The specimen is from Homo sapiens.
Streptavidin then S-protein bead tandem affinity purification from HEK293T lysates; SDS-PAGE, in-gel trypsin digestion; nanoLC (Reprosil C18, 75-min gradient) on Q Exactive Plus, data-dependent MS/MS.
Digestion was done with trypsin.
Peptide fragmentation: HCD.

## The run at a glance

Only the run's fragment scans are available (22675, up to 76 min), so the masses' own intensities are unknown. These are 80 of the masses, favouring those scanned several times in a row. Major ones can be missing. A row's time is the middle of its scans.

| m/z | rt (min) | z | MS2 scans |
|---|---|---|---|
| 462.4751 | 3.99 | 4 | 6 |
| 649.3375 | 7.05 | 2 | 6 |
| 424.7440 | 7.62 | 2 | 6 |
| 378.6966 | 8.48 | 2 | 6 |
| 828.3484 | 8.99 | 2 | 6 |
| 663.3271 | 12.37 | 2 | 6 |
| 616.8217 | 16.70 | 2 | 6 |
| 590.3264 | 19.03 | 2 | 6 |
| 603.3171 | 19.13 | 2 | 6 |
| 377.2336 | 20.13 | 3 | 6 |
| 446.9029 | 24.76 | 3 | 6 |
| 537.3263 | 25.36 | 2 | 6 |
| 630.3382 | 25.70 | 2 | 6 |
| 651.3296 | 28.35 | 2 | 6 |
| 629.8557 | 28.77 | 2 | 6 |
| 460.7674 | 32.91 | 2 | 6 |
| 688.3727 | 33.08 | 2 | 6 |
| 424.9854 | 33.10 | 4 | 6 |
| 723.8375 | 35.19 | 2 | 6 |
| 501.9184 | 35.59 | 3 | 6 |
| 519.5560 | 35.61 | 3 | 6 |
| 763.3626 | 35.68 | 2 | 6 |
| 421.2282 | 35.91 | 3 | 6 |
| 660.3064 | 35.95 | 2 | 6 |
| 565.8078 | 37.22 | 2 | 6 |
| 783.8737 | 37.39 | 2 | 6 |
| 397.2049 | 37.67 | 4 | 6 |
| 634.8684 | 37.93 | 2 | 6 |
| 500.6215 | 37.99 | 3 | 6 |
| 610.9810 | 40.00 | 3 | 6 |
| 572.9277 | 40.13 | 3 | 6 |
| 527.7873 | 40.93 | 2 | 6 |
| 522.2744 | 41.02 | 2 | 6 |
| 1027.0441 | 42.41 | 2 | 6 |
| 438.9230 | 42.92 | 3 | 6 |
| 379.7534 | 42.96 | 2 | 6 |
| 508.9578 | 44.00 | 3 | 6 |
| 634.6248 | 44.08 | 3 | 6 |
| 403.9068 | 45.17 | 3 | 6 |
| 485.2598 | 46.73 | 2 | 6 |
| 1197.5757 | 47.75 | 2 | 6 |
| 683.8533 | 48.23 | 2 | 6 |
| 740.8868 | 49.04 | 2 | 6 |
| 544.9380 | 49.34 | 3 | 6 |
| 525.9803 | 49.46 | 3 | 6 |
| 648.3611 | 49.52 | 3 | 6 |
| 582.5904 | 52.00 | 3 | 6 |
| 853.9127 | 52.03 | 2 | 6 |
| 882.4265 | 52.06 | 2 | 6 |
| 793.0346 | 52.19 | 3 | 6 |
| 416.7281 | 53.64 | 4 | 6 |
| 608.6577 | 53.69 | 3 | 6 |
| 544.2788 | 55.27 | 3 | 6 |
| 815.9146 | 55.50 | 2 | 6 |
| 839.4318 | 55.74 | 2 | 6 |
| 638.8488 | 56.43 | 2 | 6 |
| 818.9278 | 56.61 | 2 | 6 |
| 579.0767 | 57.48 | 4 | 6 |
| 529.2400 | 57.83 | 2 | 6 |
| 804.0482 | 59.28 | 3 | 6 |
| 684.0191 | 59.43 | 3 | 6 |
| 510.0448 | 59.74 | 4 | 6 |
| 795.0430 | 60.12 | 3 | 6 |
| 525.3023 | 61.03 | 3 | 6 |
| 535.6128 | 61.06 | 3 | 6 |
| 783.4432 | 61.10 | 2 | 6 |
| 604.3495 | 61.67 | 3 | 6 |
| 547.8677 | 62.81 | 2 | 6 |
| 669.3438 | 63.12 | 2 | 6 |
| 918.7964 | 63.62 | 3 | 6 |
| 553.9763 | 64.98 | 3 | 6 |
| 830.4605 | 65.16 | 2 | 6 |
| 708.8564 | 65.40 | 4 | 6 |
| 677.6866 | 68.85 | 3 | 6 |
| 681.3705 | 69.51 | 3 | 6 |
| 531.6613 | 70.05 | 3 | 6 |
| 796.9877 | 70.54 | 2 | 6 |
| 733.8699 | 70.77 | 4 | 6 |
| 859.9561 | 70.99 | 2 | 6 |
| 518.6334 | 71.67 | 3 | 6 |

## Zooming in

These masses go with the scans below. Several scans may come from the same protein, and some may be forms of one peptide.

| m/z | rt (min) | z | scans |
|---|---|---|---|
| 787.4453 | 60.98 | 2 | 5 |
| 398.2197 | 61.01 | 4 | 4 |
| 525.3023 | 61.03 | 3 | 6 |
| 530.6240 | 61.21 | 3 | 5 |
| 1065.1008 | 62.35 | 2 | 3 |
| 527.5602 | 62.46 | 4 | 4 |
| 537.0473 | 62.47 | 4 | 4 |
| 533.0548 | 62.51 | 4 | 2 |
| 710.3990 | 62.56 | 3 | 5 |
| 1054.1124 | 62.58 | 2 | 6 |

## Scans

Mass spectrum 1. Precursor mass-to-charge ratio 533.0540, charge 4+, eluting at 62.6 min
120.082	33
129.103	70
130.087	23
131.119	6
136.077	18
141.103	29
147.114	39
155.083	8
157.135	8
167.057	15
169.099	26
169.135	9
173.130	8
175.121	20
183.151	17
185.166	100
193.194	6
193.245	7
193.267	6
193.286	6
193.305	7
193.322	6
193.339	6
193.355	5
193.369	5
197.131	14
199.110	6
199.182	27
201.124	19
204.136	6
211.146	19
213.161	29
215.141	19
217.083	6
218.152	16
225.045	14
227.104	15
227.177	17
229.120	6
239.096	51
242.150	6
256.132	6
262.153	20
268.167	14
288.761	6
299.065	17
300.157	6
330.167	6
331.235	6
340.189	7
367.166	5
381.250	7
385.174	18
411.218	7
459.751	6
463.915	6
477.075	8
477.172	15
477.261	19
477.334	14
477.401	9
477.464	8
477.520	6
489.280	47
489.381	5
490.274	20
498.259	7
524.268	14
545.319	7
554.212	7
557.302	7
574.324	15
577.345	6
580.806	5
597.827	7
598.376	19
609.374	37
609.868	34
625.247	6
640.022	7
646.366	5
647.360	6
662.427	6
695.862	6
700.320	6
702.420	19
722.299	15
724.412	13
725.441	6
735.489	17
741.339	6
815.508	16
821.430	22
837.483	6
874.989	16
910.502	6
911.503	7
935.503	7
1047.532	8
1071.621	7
Best hit: VLPASELSDPGLLLKQDLAK with a sodium ion in place of a proton (+21.982 Da); the site is not settled (prob. 90%)
What each peak is:
147.114: y1
218.152: y2
331.235: y3
574.324: y5
702.420: y6
815.508: y7
598.376: y11^2
874.989: y16^2
910.502: y17^2
213.161: b2
381.250: b4
129.103: y1-H2O
130.087: y1-NH3
201.124: y2-NH3
557.302: y5-NH3
185.166: a2
256.132: internal-PAS
268.167: internal-PGL
300.157: internal-DLA

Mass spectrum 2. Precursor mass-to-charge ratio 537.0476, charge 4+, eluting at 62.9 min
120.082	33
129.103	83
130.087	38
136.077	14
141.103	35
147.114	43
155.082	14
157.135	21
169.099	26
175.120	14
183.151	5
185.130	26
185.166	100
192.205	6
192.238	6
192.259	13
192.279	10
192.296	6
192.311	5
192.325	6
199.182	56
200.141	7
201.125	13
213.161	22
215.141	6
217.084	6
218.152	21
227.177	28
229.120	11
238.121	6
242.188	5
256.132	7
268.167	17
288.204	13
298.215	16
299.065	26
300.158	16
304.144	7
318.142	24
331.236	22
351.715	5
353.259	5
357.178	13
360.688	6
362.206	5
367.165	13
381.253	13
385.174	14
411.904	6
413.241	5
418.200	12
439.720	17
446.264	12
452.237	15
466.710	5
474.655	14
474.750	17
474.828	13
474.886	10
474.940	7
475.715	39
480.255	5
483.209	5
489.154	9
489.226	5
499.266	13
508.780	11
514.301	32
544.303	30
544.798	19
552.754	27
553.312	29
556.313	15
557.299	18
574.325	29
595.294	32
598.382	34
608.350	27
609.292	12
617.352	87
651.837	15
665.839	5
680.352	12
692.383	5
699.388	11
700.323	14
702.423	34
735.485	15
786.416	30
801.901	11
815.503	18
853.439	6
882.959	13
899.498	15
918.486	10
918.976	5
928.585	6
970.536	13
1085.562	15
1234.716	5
Compared with scan 1, the neutral mass is about 15.97 Da heavier. Shared peaks include that scan's b4, y1, y2, y3, y5, y6, y7 and y11^2. Moved by the same mass, divided by the ion's charge: that scan's y16^2 to 882.959, y17^2 to 918.486.
Best hit: VLPASELSDPGLLLKQDLAK + a calcium ion in place of two protons (+37.947 Da) (site open) (prob. 90%)
What each peak is:
147.114: y1
218.152: y2
331.236: y3
446.264: y4
574.325: y5
702.423: y6
351.715: y6^2
815.503: y7
928.585: y8
598.382: y11^2
882.959: y16^2
918.486: y17^2
213.161: b2
381.253: b4
786.416: b15^2
129.103: y1-H2O
130.087: y1-NH3
200.141: y2-H2O
201.125: y2-NH3
556.313: y5-H2O
557.299: y5-NH3
185.166: a2
353.259: a4
238.121: internal-PAS-H2O
256.132: internal-PAS
268.167: internal-PGL
300.158: internal-DLA
357.178: internal-QDL

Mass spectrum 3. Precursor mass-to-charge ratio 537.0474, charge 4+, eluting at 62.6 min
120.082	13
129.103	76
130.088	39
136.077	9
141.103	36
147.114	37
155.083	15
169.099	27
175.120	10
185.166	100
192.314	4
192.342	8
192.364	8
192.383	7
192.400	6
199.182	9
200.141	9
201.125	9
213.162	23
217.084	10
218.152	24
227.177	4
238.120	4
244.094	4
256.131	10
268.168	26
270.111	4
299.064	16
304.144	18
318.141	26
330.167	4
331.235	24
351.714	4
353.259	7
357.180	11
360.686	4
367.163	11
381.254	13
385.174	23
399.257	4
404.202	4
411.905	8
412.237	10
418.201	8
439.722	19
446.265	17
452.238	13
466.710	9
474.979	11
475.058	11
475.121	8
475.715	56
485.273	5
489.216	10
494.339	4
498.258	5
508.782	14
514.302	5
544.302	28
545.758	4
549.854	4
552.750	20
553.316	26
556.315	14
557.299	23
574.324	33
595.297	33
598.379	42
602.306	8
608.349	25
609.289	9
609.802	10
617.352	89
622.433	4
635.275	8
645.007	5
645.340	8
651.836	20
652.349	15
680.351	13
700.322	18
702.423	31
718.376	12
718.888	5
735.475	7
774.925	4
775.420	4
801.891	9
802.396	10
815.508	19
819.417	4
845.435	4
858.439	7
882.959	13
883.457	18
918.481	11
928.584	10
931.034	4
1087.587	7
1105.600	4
The same precursor as scan 2 and at about the same time. The peaks in common include scan 2's y5, y6, y6^2, y7, y8, y11^2, y16^2 and y17^2.
Best hit: VLPASELSDPGLLLKQDLAK plus a calcium ion in place of two protons (+37.947 Da), site not determined (prob. 90%)
What each peak is:
147.114: y1
218.152: y2
331.235: y3
446.265: y4
574.324: y5
702.423: y6
351.714: y6^2
815.508: y7
928.584: y8
549.854: y10^2
598.379: y11^2
399.257: y11^3
882.959: y16^2
918.481: y17^2
645.007: y18^3
213.162: b2
381.254: b4
635.275: b6
129.103: y1-H2O
130.088: y1-NH3
200.141: y2-H2O
201.125: y2-NH3
556.315: y5-H2O
557.299: y5-NH3
185.166: a2
353.259: a4
238.120: internal-PAS-H2O
256.131: internal-PAS
268.168: internal-PGL
270.111: internal-DPG
357.180: internal-QDL
485.273: internal-LKQD
494.339: internal-PGLLL
622.433: internal-PGLLLK
645.340: y18^3 13C
883.457: y16^2 13C

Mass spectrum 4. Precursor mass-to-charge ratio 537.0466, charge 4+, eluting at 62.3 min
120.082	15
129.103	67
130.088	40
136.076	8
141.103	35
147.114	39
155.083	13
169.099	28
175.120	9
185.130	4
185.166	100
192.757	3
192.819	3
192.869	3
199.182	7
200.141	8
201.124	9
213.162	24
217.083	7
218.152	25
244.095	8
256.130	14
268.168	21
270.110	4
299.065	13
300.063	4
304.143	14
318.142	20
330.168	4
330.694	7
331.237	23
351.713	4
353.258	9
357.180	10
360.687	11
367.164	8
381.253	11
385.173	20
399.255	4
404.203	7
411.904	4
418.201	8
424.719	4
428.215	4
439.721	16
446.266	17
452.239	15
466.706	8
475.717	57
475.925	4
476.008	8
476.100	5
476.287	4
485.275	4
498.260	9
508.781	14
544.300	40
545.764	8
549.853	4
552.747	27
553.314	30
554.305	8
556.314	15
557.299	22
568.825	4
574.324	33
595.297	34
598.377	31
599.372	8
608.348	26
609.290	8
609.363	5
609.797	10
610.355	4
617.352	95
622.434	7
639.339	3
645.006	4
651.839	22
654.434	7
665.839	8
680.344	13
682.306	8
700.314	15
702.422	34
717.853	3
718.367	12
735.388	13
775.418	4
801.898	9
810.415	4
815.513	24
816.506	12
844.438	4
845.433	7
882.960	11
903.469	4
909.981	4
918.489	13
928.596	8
The same precursor as scan 3 and at about the same time. A modification may sit on another residue here, which would move the fragments between the two sites. Recurring here: that scan's y7, y8, y10^2, y11^2, y11^3, y16^2, y17^2 and y18^3.
Best hit: VLPASELSDPGLLLKQDLAK with a calcium ion in place of two protons (+37.947 Da) (unlocalised) (prob. 90%)
What each peak is:
147.114: y1
218.152: y2
331.237: y3
446.266: y4
574.324: y5
702.422: y6
351.713: y6^2
815.513: y7
928.596: y8
549.853: y10^2
598.377: y11^2
399.255: y11^3
882.960: y16^2
918.489: y17^2
645.006: y18^3
213.162: b2
381.253: b4
129.103: y1-H2O
130.088: y1-NH3
200.141: y2-H2O
201.124: y2-NH3
556.314: y5-H2O
557.299: y5-NH3
909.981: y17-NH3^2
185.166: a2
353.258: a4
256.130: internal-PAS
268.168: internal-PGL
330.168: internal-SEL
357.180: internal-QDL
385.173: internal-PASE
428.215: internal-QDLA
485.275: internal-LKQD
498.260: internal-PASEL
622.434: internal-PGLLLK

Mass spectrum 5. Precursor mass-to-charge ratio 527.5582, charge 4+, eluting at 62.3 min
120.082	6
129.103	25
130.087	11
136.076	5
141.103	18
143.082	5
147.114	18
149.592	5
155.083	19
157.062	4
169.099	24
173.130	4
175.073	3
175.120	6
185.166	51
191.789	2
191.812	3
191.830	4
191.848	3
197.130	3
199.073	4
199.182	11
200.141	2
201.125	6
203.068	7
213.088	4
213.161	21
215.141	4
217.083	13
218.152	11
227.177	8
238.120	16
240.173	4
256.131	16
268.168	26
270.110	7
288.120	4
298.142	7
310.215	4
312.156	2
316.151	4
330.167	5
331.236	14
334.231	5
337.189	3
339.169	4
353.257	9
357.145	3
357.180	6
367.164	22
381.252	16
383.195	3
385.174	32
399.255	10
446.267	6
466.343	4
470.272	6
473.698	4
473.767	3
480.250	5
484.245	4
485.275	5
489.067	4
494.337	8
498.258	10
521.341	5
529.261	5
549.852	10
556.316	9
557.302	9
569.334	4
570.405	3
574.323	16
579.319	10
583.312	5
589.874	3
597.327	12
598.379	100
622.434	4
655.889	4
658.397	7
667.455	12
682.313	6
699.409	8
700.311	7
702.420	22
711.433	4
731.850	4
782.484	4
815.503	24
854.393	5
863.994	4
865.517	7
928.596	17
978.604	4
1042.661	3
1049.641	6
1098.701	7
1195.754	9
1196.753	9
Against scan 1, this peptide measures about 21.98 Da lighter. Shared peaks include that scan's b4, y1, y2, y3, y5, y6, y7 and y11^2. Moved by the same mass, divided by the ion's charge: that scan's y16^2 to 863.994.
Best hit: VLPASELSDPGLLLKQDLAK (prob. 99%)
What each peak is:
147.114: y1
218.152: y2
331.236: y3
446.267: y4
574.323: y5
702.420: y6
815.503: y7
928.596: y8
521.341: y9^2
1098.701: y10
549.852: y10^2
1195.754: y11
598.379: y11^2
399.255: y11^3
655.889: y12^2
699.409: y13^2
863.994: y16^2
213.161: b2
310.215: b3
381.252: b4
597.327: b6
129.103: y1-H2O
130.087: y1-NH3
200.141: y2-H2O
201.125: y2-NH3
556.316: y5-H2O
557.302: y5-NH3
579.319: b6-H2O
185.166: a2
353.257: a4
569.334: a6
141.103: internal-PA-CO
155.083: internal-PG
169.099: internal-PA
175.073: internal-SD-CO
199.073: internal-SE-H2O
199.182: internal-LL-CO
203.068: internal-SD
213.088: internal-DP
217.083: internal-SE
227.177: internal-LL
238.120: internal-PAS-H2O
256.131: internal-PAS
268.168: internal-PGL
270.110: internal-DPG
288.120: internal-ASE
298.142: internal-LSD-H2O
312.156: internal-SEL-H2O
316.151: internal-LSD
330.167: internal-SEL
357.145: internal-SDPG
357.180: internal-QDL
383.195: internal-DPGL
385.174: internal-PASE
485.275: internal-LKQD
494.337: internal-PGLLL
498.258: internal-PASEL
622.434: internal-PGLLLK
1196.753: y11 13C

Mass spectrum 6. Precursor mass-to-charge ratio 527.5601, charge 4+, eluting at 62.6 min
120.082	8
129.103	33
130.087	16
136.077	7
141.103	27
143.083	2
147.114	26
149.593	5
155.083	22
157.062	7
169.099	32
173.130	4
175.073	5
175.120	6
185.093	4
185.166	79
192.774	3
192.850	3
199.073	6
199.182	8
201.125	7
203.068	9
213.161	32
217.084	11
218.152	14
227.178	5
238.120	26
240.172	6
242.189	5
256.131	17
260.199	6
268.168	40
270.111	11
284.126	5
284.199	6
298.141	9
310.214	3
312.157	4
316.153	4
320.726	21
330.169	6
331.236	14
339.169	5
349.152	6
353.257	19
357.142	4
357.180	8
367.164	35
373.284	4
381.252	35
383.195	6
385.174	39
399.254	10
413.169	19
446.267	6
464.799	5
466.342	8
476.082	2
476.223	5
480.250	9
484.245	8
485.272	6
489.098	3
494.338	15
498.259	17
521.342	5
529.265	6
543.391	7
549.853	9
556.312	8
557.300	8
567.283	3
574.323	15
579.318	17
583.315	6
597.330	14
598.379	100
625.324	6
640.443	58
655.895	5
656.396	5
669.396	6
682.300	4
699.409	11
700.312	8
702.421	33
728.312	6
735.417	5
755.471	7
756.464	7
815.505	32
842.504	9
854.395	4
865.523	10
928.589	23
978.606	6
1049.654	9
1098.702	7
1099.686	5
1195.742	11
Same precursor as scan 5 and at about the same time. The peaks in common include scan 5's y9^2, y10, y10^2, y11, y11^2, y11^3, y12^2 and y13^2.
Best hit: VLPASELSDPGLLLKQDLAK (prob. 99%)
What each peak is:
147.114: y1
218.152: y2
331.236: y3
446.267: y4
574.323: y5
702.421: y6
815.505: y7
928.589: y8
464.799: y8^2
521.342: y9^2
1098.702: y10
549.853: y10^2
1195.742: y11
598.379: y11^2
399.254: y11^3
655.895: y12^2
699.409: y13^2
213.161: b2
310.214: b3
381.252: b4
597.330: b6
129.103: y1-H2O
130.087: y1-NH3
201.125: y2-NH3
556.312: y5-H2O
557.300: y5-NH3
579.318: b6-H2O
185.166: a2
353.257: a4
141.103: internal-PA-CO
155.083: internal-PG
169.099: internal-PA
175.073: internal-SD-CO
199.073: internal-SE-H2O
199.182: internal-LL-CO
203.068: internal-SD
217.084: internal-SE
227.178: internal-LL
238.120: internal-PAS-H2O
242.189: internal-LK
256.131: internal-PAS
268.168: internal-PGL
270.111: internal-DPG
284.199: internal-GLL
298.141: internal-LSD-H2O
312.157: internal-SEL-H2O
316.153: internal-LSD
330.169: internal-SEL
357.142: internal-SDPG
357.180: internal-QDL
383.195: internal-DPGL
385.174: internal-PASE
494.338: internal-PGLLL
498.259: internal-PASEL
656.396: y12^2 13C

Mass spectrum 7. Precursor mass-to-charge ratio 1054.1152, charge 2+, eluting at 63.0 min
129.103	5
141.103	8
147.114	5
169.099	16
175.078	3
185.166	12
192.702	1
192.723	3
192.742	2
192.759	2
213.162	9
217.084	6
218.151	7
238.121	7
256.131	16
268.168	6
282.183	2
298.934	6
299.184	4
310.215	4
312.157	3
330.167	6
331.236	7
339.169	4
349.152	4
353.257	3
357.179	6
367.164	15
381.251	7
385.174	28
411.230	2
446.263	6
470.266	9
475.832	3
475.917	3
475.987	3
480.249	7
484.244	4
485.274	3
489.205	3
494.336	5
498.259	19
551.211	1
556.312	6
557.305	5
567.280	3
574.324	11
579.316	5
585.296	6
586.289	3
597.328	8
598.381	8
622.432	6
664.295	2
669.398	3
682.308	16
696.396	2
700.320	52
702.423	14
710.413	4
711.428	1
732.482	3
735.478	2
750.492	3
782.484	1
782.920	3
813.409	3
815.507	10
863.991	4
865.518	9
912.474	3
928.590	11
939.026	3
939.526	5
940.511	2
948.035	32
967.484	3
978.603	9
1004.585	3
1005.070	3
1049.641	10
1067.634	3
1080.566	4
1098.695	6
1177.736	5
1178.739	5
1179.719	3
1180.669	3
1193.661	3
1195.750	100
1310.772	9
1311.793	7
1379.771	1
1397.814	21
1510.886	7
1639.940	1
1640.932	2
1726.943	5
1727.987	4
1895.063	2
Same neutral mass as scan 6, in a different charge state and at about the same time. The peaks in common include scan 6's y4, y5, y6, y7, y8, y10, y11 and y11^2.
Best hit: VLPASELSDPGLLLKQDLAK (prob. 99%)
What each peak is:
147.114: y1
218.151: y2
331.236: y3
446.263: y4
574.324: y5
702.423: y6
815.507: y7
928.590: y8
1098.695: y10
1195.750: y11
598.381: y11^2
1310.772: y12
1397.814: y13
1510.886: y14
1639.940: y15
863.991: y16^2
1895.063: y18
948.035: y18^2
1004.585: y19^2
213.162: b2
310.215: b3
381.251: b4
597.328: b6
710.413: b7
912.474: b9
129.103: y1-H2O
556.312: y5-H2O
1177.736: y11-H2O
939.026: y18-H2O^2
939.526: y18-NH3^2
579.316: b6-H2O
185.166: a2
353.257: a4
141.103: internal-PA-CO
169.099: internal-PA
217.084: internal-SE
238.121: internal-PAS-H2O
256.131: internal-PAS
268.168: internal-PGL
282.183: internal-LPA
312.157: internal-SEL-H2O
330.167: internal-SEL
357.179: internal-QDL
385.174: internal-PASE
485.274: internal-LKQD
494.336: internal-PGLLL
498.259: internal-PASEL
585.296: internal-PASELS
622.432: internal-PGLLLK
1178.739: y11-H2O 13C
1640.932: y15 13C

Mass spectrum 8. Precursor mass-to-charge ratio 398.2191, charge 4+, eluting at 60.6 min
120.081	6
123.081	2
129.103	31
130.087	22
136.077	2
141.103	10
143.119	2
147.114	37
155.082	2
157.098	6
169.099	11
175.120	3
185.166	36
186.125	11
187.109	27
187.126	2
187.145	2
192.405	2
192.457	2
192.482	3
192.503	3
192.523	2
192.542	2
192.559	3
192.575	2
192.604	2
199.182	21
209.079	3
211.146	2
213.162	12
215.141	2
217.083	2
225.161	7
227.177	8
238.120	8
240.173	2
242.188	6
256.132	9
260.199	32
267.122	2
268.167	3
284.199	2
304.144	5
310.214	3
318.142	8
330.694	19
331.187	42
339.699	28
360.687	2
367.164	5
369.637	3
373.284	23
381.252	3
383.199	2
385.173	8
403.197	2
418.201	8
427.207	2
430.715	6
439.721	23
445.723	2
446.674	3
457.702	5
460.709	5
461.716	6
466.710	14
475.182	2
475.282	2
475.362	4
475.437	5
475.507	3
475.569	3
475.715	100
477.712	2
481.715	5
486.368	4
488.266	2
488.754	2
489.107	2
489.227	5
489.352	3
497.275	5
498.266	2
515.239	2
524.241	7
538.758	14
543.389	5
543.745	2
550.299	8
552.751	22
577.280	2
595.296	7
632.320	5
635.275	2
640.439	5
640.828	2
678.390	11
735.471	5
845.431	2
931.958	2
Relative to scan 4, this peptide measures about 555.31 Da lighter. Recurring here: that scan's b2, b4 and y1. Shifted by that mass, divided by the ion's charge: that scan's y7 to 260.199 (y2 here), y8 to 373.284 (y3 here), y17^2 to 640.828 (y12^2 here).
Best hit: VLPASELSDPGLLLK and a calcium ion in place of two protons (+37.947 Da), position not fixed by the fragments (prob. 90%)
What each peak is:
147.114: y1
260.199: y2
373.284: y3
187.145: y3^2
486.368: y4
543.389: y5
640.439: y6
640.828: y12^2
213.162: b2
310.214: b3
381.252: b4
635.275: b6
129.103: y1-H2O
130.087: y1-NH3
242.188: y2-H2O
632.320: y12-NH3^2
185.166: a2
238.120: internal-PAS-H2O
256.132: internal-PAS
268.167: internal-PGL
284.199: internal-GLL

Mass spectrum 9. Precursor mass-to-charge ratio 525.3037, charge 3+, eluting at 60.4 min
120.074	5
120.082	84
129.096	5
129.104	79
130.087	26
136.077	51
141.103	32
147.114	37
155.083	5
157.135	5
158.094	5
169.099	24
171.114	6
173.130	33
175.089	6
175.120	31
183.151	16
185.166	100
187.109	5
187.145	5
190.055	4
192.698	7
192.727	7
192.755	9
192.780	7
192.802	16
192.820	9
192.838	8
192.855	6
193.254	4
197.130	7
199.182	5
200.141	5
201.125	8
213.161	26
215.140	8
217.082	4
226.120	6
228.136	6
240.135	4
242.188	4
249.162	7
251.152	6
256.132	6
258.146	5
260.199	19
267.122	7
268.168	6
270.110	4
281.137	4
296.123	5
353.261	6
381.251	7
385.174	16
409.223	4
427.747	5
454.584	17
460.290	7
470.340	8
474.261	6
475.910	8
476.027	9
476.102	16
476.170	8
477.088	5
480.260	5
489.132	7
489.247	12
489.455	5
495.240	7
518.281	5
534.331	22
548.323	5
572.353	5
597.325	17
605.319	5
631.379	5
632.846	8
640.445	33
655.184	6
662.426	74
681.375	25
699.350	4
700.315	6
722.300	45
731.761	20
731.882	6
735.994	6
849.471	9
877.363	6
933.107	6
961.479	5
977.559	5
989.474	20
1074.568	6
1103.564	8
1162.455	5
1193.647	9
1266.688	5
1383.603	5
Compared with scan 1, this peptide measures about 555.30 Da lighter. The peaks in common include that scan's b2, b4 and y1. Shifted by that mass, divided by the ion's charge: that scan's y17^2 to 632.846 (y12^2 here).
Best hit: VLPASELSDPGLLLK with a sodium ion in place of a proton (+21.982 Da); the site is not settled (prob. 90%)
What each peak is:
147.114: y1
260.199: y2
187.145: y3^2
640.445: y6
1193.647: y11
632.846: y12^2
681.375: y13^2
454.584: y13^3
213.161: b2
381.251: b4
597.325: b6
129.104: y1-H2O
130.087: y1-NH3
242.188: y2-H2O
185.166: a2
256.132: internal-PAS
268.168: internal-PGL
385.174: internal-PASE

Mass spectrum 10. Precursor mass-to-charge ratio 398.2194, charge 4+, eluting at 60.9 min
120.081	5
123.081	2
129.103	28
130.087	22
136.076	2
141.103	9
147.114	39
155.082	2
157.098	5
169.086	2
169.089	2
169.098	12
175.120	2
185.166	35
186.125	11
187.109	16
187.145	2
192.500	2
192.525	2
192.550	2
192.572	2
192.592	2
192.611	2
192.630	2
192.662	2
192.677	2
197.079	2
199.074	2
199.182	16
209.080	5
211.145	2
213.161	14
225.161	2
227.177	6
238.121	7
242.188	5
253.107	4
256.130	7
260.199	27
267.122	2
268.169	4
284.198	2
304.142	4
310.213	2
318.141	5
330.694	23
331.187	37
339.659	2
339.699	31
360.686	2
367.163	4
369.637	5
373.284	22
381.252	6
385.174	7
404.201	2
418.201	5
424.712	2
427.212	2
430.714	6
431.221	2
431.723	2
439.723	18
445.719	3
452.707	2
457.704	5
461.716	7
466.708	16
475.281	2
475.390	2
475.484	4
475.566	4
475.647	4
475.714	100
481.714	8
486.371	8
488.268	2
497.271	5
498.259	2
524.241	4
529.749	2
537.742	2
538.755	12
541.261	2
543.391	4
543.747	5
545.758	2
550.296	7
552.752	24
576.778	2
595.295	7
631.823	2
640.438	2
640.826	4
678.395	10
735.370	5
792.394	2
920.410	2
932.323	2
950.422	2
Same precursor as scan 8 and at about the same time. The peaks in common include scan 8's y1, y2, y3, y3^2, y4, y5, y6 and y12^2.
Best hit: VLPASELSDPGLLLK with a calcium ion in place of two protons (+37.947 Da) (unlocalised) (prob. 90%)
What each peak is:
147.114: y1
260.199: y2
373.284: y3
187.145: y3^2
486.371: y4
543.391: y5
640.438: y6
640.826: y12^2
213.161: b2
310.213: b3
381.252: b4
950.422: b9
129.103: y1-H2O
130.087: y1-NH3
242.188: y2-H2O
631.823: y12-H2O^2
185.166: a2
238.121: internal-PAS-H2O
256.130: internal-PAS
268.169: internal-PGL
284.198: internal-GLL

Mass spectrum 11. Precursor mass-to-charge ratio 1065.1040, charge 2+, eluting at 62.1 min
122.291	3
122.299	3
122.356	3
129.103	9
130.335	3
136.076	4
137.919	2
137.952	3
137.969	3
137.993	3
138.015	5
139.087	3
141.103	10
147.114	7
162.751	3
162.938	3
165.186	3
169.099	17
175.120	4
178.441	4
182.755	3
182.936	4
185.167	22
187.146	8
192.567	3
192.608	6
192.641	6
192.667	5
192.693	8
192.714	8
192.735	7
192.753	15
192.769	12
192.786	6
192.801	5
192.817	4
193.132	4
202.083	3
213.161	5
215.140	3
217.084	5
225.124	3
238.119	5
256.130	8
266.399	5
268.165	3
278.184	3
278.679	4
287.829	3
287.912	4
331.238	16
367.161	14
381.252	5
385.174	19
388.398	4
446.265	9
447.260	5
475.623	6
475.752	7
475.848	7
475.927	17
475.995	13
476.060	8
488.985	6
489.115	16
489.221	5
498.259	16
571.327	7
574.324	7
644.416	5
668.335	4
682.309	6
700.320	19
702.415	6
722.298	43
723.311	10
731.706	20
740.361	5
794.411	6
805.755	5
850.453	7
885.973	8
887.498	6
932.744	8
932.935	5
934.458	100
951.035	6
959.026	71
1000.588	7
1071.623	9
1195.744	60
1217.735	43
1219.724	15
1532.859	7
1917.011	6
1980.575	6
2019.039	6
Best hit: VLPASELSDPGLLLKQDLAK + a sodium ion in place of a proton (+21.982 Da) (site open) (prob. 40%)
What each peak is:
147.114: y1
331.238: y3
446.265: y4
574.324: y5
702.415: y6
1195.744: y11
1532.859: y14
959.026: y18^2
213.161: b2
381.252: b4
934.458: b9
129.103: y1-H2O
185.167: a2
238.119: internal-PAS-H2O
256.130: internal-PAS
268.165: internal-PGL
385.174: internal-PASE
498.259: internal-PASEL

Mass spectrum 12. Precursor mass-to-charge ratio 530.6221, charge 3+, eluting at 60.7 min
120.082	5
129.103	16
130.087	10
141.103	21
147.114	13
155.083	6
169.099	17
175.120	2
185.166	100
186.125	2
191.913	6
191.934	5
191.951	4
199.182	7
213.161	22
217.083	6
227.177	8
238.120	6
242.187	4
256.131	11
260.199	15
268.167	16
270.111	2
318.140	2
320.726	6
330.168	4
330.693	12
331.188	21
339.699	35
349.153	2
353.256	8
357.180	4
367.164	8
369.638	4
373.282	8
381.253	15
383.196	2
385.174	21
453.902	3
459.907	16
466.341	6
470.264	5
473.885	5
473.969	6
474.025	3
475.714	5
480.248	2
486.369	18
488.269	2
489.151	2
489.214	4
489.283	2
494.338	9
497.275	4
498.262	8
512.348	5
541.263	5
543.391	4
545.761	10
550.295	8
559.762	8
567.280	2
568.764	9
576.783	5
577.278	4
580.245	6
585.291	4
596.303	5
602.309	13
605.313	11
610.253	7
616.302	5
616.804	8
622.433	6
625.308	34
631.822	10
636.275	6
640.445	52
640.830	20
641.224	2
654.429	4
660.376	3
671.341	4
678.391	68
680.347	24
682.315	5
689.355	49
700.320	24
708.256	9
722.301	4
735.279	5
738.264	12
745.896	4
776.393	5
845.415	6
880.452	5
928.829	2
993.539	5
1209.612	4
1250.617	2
Same neutral mass as scan 8, in a different charge state and at about the same time. A modification may sit on another residue here, which would move the fragments between the two sites. Recurring here: scan 8's b4, y1, y2, y3, y4, y5, y6 and y12^2.
Best hit: VLPASELSDPGLLLK with a calcium ion in place of two protons (+37.947 Da); the site is not settled (prob. 90%)
What each peak is:
147.114: y1
260.199: y2
373.282: y3
486.369: y4
543.391: y5
640.445: y6
320.726: y6^2
880.452: y8
993.539: y9
497.275: y9^2
1209.612: y11
605.313: y11^2
640.830: y12^2
689.355: y13^2
459.907: y13^3
745.896: y14^2
213.161: b2
381.253: b4
129.103: y1-H2O
130.087: y1-NH3
242.187: y2-H2O
776.393: y7-NH3
488.269: y9-H2O^2
596.303: y11-H2O^2
631.822: y12-H2O^2
680.347: y13-H2O^2
185.166: a2
353.256: a4
238.120: internal-PAS-H2O
256.131: internal-PAS
268.167: internal-PGL
330.168: internal-SEL
385.174: internal-PASE
494.338: internal-PGLLL
498.262: internal-PASEL
585.291: internal-PASELS

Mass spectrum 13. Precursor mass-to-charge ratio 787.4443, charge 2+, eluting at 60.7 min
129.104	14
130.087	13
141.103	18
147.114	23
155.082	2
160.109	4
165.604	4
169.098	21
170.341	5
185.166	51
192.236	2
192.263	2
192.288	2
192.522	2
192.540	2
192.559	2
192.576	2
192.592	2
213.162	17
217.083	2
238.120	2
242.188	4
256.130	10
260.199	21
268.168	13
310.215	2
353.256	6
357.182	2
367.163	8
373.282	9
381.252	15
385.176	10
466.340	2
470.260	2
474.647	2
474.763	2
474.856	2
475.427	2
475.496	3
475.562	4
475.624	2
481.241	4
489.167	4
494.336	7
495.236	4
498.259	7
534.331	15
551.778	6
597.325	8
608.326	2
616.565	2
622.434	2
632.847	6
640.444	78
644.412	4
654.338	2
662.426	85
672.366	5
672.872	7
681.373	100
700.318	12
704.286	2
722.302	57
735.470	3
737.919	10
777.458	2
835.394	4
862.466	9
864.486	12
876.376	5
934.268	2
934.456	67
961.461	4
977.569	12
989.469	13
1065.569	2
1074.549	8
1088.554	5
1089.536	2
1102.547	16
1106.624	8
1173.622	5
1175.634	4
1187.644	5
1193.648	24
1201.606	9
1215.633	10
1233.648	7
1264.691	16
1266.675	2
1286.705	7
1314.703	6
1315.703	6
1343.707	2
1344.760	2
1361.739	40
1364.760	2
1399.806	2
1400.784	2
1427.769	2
The same neutral mass as scan 9, at another charge and at about the same time. Shared peaks include that scan's b4, b6, y1, y2, y6, y11, y12^2 and y13^2.
Best hit: VLPASELSDPGLLLK plus a sodium ion in place of a proton (+21.982 Da), site not determined (prob. 90%)
What each peak is:
147.114: y1
260.199: y2
373.282: y3
640.444: y6
777.458: y7
864.486: y8
977.569: y9
1106.624: y10
1193.648: y11
1264.691: y12
632.847: y12^2
1361.739: y13
681.373: y13^2
737.919: y14^2
213.162: b2
310.215: b3
381.252: b4
597.325: b6
934.456: b9
1201.606: b12
1314.703: b13
129.104: y1-H2O
130.087: y1-NH3
242.188: y2-H2O
1175.634: y11-H2O
672.366: y13-H2O^2
185.166: a2
353.256: a4
1173.622: a12
1286.705: a13
141.103: internal-PA-CO
155.082: internal-PG
169.098: internal-PA
217.083: internal-SE
238.120: internal-PAS-H2O
256.130: internal-PAS
268.168: internal-PGL
385.176: internal-PASE
494.336: internal-PGLLL
498.259: internal-PASEL
672.872: y13-H2O^2 13C
1315.703: b13 13C

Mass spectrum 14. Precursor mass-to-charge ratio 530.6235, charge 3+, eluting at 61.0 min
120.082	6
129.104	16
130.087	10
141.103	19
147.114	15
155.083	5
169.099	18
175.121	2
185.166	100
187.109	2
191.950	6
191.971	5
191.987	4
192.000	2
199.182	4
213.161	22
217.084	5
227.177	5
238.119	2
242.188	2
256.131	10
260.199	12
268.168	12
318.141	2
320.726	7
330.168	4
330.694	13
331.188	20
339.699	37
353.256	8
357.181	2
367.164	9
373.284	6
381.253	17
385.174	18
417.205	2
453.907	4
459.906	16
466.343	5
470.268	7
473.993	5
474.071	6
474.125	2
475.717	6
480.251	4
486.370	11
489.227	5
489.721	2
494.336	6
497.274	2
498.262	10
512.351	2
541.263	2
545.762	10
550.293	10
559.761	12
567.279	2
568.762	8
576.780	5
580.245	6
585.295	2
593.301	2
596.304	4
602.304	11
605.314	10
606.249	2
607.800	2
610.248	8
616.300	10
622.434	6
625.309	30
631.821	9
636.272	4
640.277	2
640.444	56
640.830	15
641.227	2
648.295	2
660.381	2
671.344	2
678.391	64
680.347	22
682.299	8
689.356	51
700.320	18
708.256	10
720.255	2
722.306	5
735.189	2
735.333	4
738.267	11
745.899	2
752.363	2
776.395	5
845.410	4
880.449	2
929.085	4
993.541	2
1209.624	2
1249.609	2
The same neutral mass as scan 10, in a different charge state and at about the same time. A modification may sit on another residue here, which would move the fragments between the two sites. The peaks in common include scan 10's b2, b4, y1, y2, y3, y4, y6 and y12^2.
Best hit: VLPASELSDPGLLLK with a calcium ion in place of two protons (+37.947 Da) (unlocalised) (prob. 90%)
What each peak is:
147.114: y1
260.199: y2
373.284: y3
486.370: y4
640.444: y6
320.726: y6^2
880.449: y8
993.541: y9
497.274: y9^2
1209.624: y11
605.314: y11^2
640.830: y12^2
689.356: y13^2
459.906: y13^3
745.899: y14^2
213.161: b2
381.253: b4
129.104: y1-H2O
130.087: y1-NH3
242.188: y2-H2O
776.395: y7-NH3
596.304: y11-H2O^2
631.821: y12-H2O^2
680.347: y13-H2O^2
185.166: a2
353.256: a4
238.119: internal-PAS-H2O
256.131: internal-PAS
268.168: internal-PGL
330.168: internal-SEL
385.174: internal-PASE
494.336: internal-PGLLL
498.262: internal-PASEL
585.295: internal-PASELS

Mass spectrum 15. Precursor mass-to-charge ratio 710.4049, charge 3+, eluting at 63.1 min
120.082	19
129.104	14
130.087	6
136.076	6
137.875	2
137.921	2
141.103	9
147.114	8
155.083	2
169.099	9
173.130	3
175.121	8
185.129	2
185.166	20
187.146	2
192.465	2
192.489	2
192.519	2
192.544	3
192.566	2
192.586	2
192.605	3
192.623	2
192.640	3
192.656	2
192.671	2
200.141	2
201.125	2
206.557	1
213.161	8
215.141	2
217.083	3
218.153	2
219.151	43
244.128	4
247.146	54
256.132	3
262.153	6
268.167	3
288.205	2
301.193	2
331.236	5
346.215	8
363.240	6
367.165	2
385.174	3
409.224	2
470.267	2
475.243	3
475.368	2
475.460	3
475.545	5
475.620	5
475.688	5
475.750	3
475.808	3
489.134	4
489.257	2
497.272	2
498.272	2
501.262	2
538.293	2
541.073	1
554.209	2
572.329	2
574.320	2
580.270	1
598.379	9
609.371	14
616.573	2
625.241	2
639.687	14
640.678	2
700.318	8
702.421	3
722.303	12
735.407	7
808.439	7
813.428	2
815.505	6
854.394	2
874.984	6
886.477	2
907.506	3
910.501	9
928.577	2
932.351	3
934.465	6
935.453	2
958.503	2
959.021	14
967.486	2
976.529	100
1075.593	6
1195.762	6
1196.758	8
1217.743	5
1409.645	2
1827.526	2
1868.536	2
Same neutral mass as scan 1, at another charge and at about the same time. Recurring here: scan 1's y2, y3, y5, y6, y7, y11^2, y16^2 and y17^2.
Best hit: VLPASELSDPGLLLKQDLAK plus a sodium ion in place of a proton (+21.982 Da), site not determined (prob. 90%)
What each peak is:
147.114: y1
218.153: y2
331.236: y3
574.320: y5
702.421: y6
815.505: y7
928.577: y8
1195.762: y11
598.379: y11^2
874.984: y16^2
910.501: y17^2
959.021: y18^2
639.687: y18^3
213.161: b2
934.465: b9
129.104: y1-H2O
130.087: y1-NH3
200.141: y2-H2O
201.125: y2-NH3
363.240: b4-H2O
185.166: a2
1196.758: y11 13C

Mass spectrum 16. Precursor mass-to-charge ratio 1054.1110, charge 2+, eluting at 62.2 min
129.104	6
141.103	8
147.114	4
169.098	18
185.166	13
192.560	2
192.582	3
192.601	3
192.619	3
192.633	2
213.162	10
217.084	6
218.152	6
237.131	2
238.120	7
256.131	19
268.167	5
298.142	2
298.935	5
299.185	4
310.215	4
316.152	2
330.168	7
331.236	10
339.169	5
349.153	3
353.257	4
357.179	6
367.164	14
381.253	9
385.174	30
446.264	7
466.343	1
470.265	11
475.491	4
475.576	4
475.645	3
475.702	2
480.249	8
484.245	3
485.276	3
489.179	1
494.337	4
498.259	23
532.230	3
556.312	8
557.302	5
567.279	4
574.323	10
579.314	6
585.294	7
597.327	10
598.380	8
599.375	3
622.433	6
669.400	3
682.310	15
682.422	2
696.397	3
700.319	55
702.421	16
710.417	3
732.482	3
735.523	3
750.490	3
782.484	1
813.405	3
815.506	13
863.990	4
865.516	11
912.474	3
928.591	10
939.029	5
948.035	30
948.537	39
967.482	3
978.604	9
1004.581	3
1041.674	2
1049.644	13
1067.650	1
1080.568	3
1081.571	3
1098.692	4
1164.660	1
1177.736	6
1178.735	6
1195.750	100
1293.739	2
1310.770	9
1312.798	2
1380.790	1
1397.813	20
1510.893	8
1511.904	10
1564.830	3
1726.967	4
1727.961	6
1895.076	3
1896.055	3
Same neutral mass as scan 5, in a different charge state and at about the same time. Shared peaks include that scan's y5, y6, y7, y8, y10, y11, y11^2 and y16^2.
Best hit: VLPASELSDPGLLLKQDLAK (prob. 99%)
What each peak is:
147.114: y1
218.152: y2
331.236: y3
446.264: y4
574.323: y5
702.421: y6
815.506: y7
928.591: y8
1041.674: y9
1098.692: y10
1195.750: y11
598.380: y11^2
1310.770: y12
1397.813: y13
1510.893: y14
1726.967: y16
863.990: y16^2
1895.076: y18
948.035: y18^2
1004.581: y19^2
213.162: b2
310.215: b3
381.253: b4
597.327: b6
710.417: b7
912.474: b9
129.104: y1-H2O
556.312: y5-H2O
557.302: y5-NH3
1177.736: y11-H2O
1178.735: y11-NH3
1293.739: y12-NH3
1380.790: y13-NH3
939.029: y18-H2O^2
579.314: b6-H2O
185.166: a2
353.257: a4
682.422: a7
141.103: internal-PA-CO
169.098: internal-PA
217.084: internal-SE
238.120: internal-PAS-H2O
256.131: internal-PAS
268.167: internal-PGL
298.142: internal-LSD-H2O
316.152: internal-LSD
330.168: internal-SEL
357.179: internal-QDL
385.174: internal-PASE
485.276: internal-LKQD
494.337: internal-PGLLL
498.259: internal-PASEL
585.294: internal-PASELS
622.433: internal-PGLLLK
948.537: y18^2 13C
1511.904: y14 13C
1727.961: y16 13C

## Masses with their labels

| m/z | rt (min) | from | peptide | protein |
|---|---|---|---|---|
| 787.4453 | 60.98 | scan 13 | VLPASELSDPGLLLK plus a sodium ion in place of a proton (+21.982 Da), site not determined | SLX4IP |
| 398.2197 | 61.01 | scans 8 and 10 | VLPASELSDPGLLLK plus a calcium ion in place of two protons (+37.947 Da), site not determined | SLX4IP |
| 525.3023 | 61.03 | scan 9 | VLPASELSDPGLLLK plus a sodium ion in place of a proton (+21.982 Da), site not determined | SLX4IP |
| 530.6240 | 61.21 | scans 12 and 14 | VLPASELSDPGLLLK with a calcium ion in place of two protons (+37.947 Da) (unlocalised) | SLX4IP |
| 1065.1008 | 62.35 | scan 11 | VLPASELSDPGLLLKQDLAK with a sodium ion in place of a proton (+21.982 Da) (unlocalised) (only a guess) | SLX4IP, if the peptide is right |
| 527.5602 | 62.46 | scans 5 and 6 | VLPASELSDPGLLLKQDLAK | SLX4IP |
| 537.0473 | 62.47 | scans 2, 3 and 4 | VLPASELSDPGLLLKQDLAK, carrying a calcium ion in place of two protons (+37.947 Da) at an undetermined site | SLX4IP |
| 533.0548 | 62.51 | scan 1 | VLPASELSDPGLLLKQDLAK and a sodium ion in place of a proton (+21.982 Da), position not fixed by the fragments | SLX4IP |
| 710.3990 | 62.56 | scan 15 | VLPASELSDPGLLLKQDLAK, carrying a sodium ion in place of a proton (+21.982 Da) at an undetermined site | SLX4IP |
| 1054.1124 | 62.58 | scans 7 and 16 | VLPASELSDPGLLLKQDLAK | SLX4IP |

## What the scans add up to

- Scans 1, 2, 3, 4, 5, 6, 7, 8, 9, 10, 12, 13, 14, 15 and 16: 2 peptides of Protein SLX4IP (SLX4IP, Q5VYV7). These scans cover residues 333-352 of its 408 residues. Scan 11 may belong here too.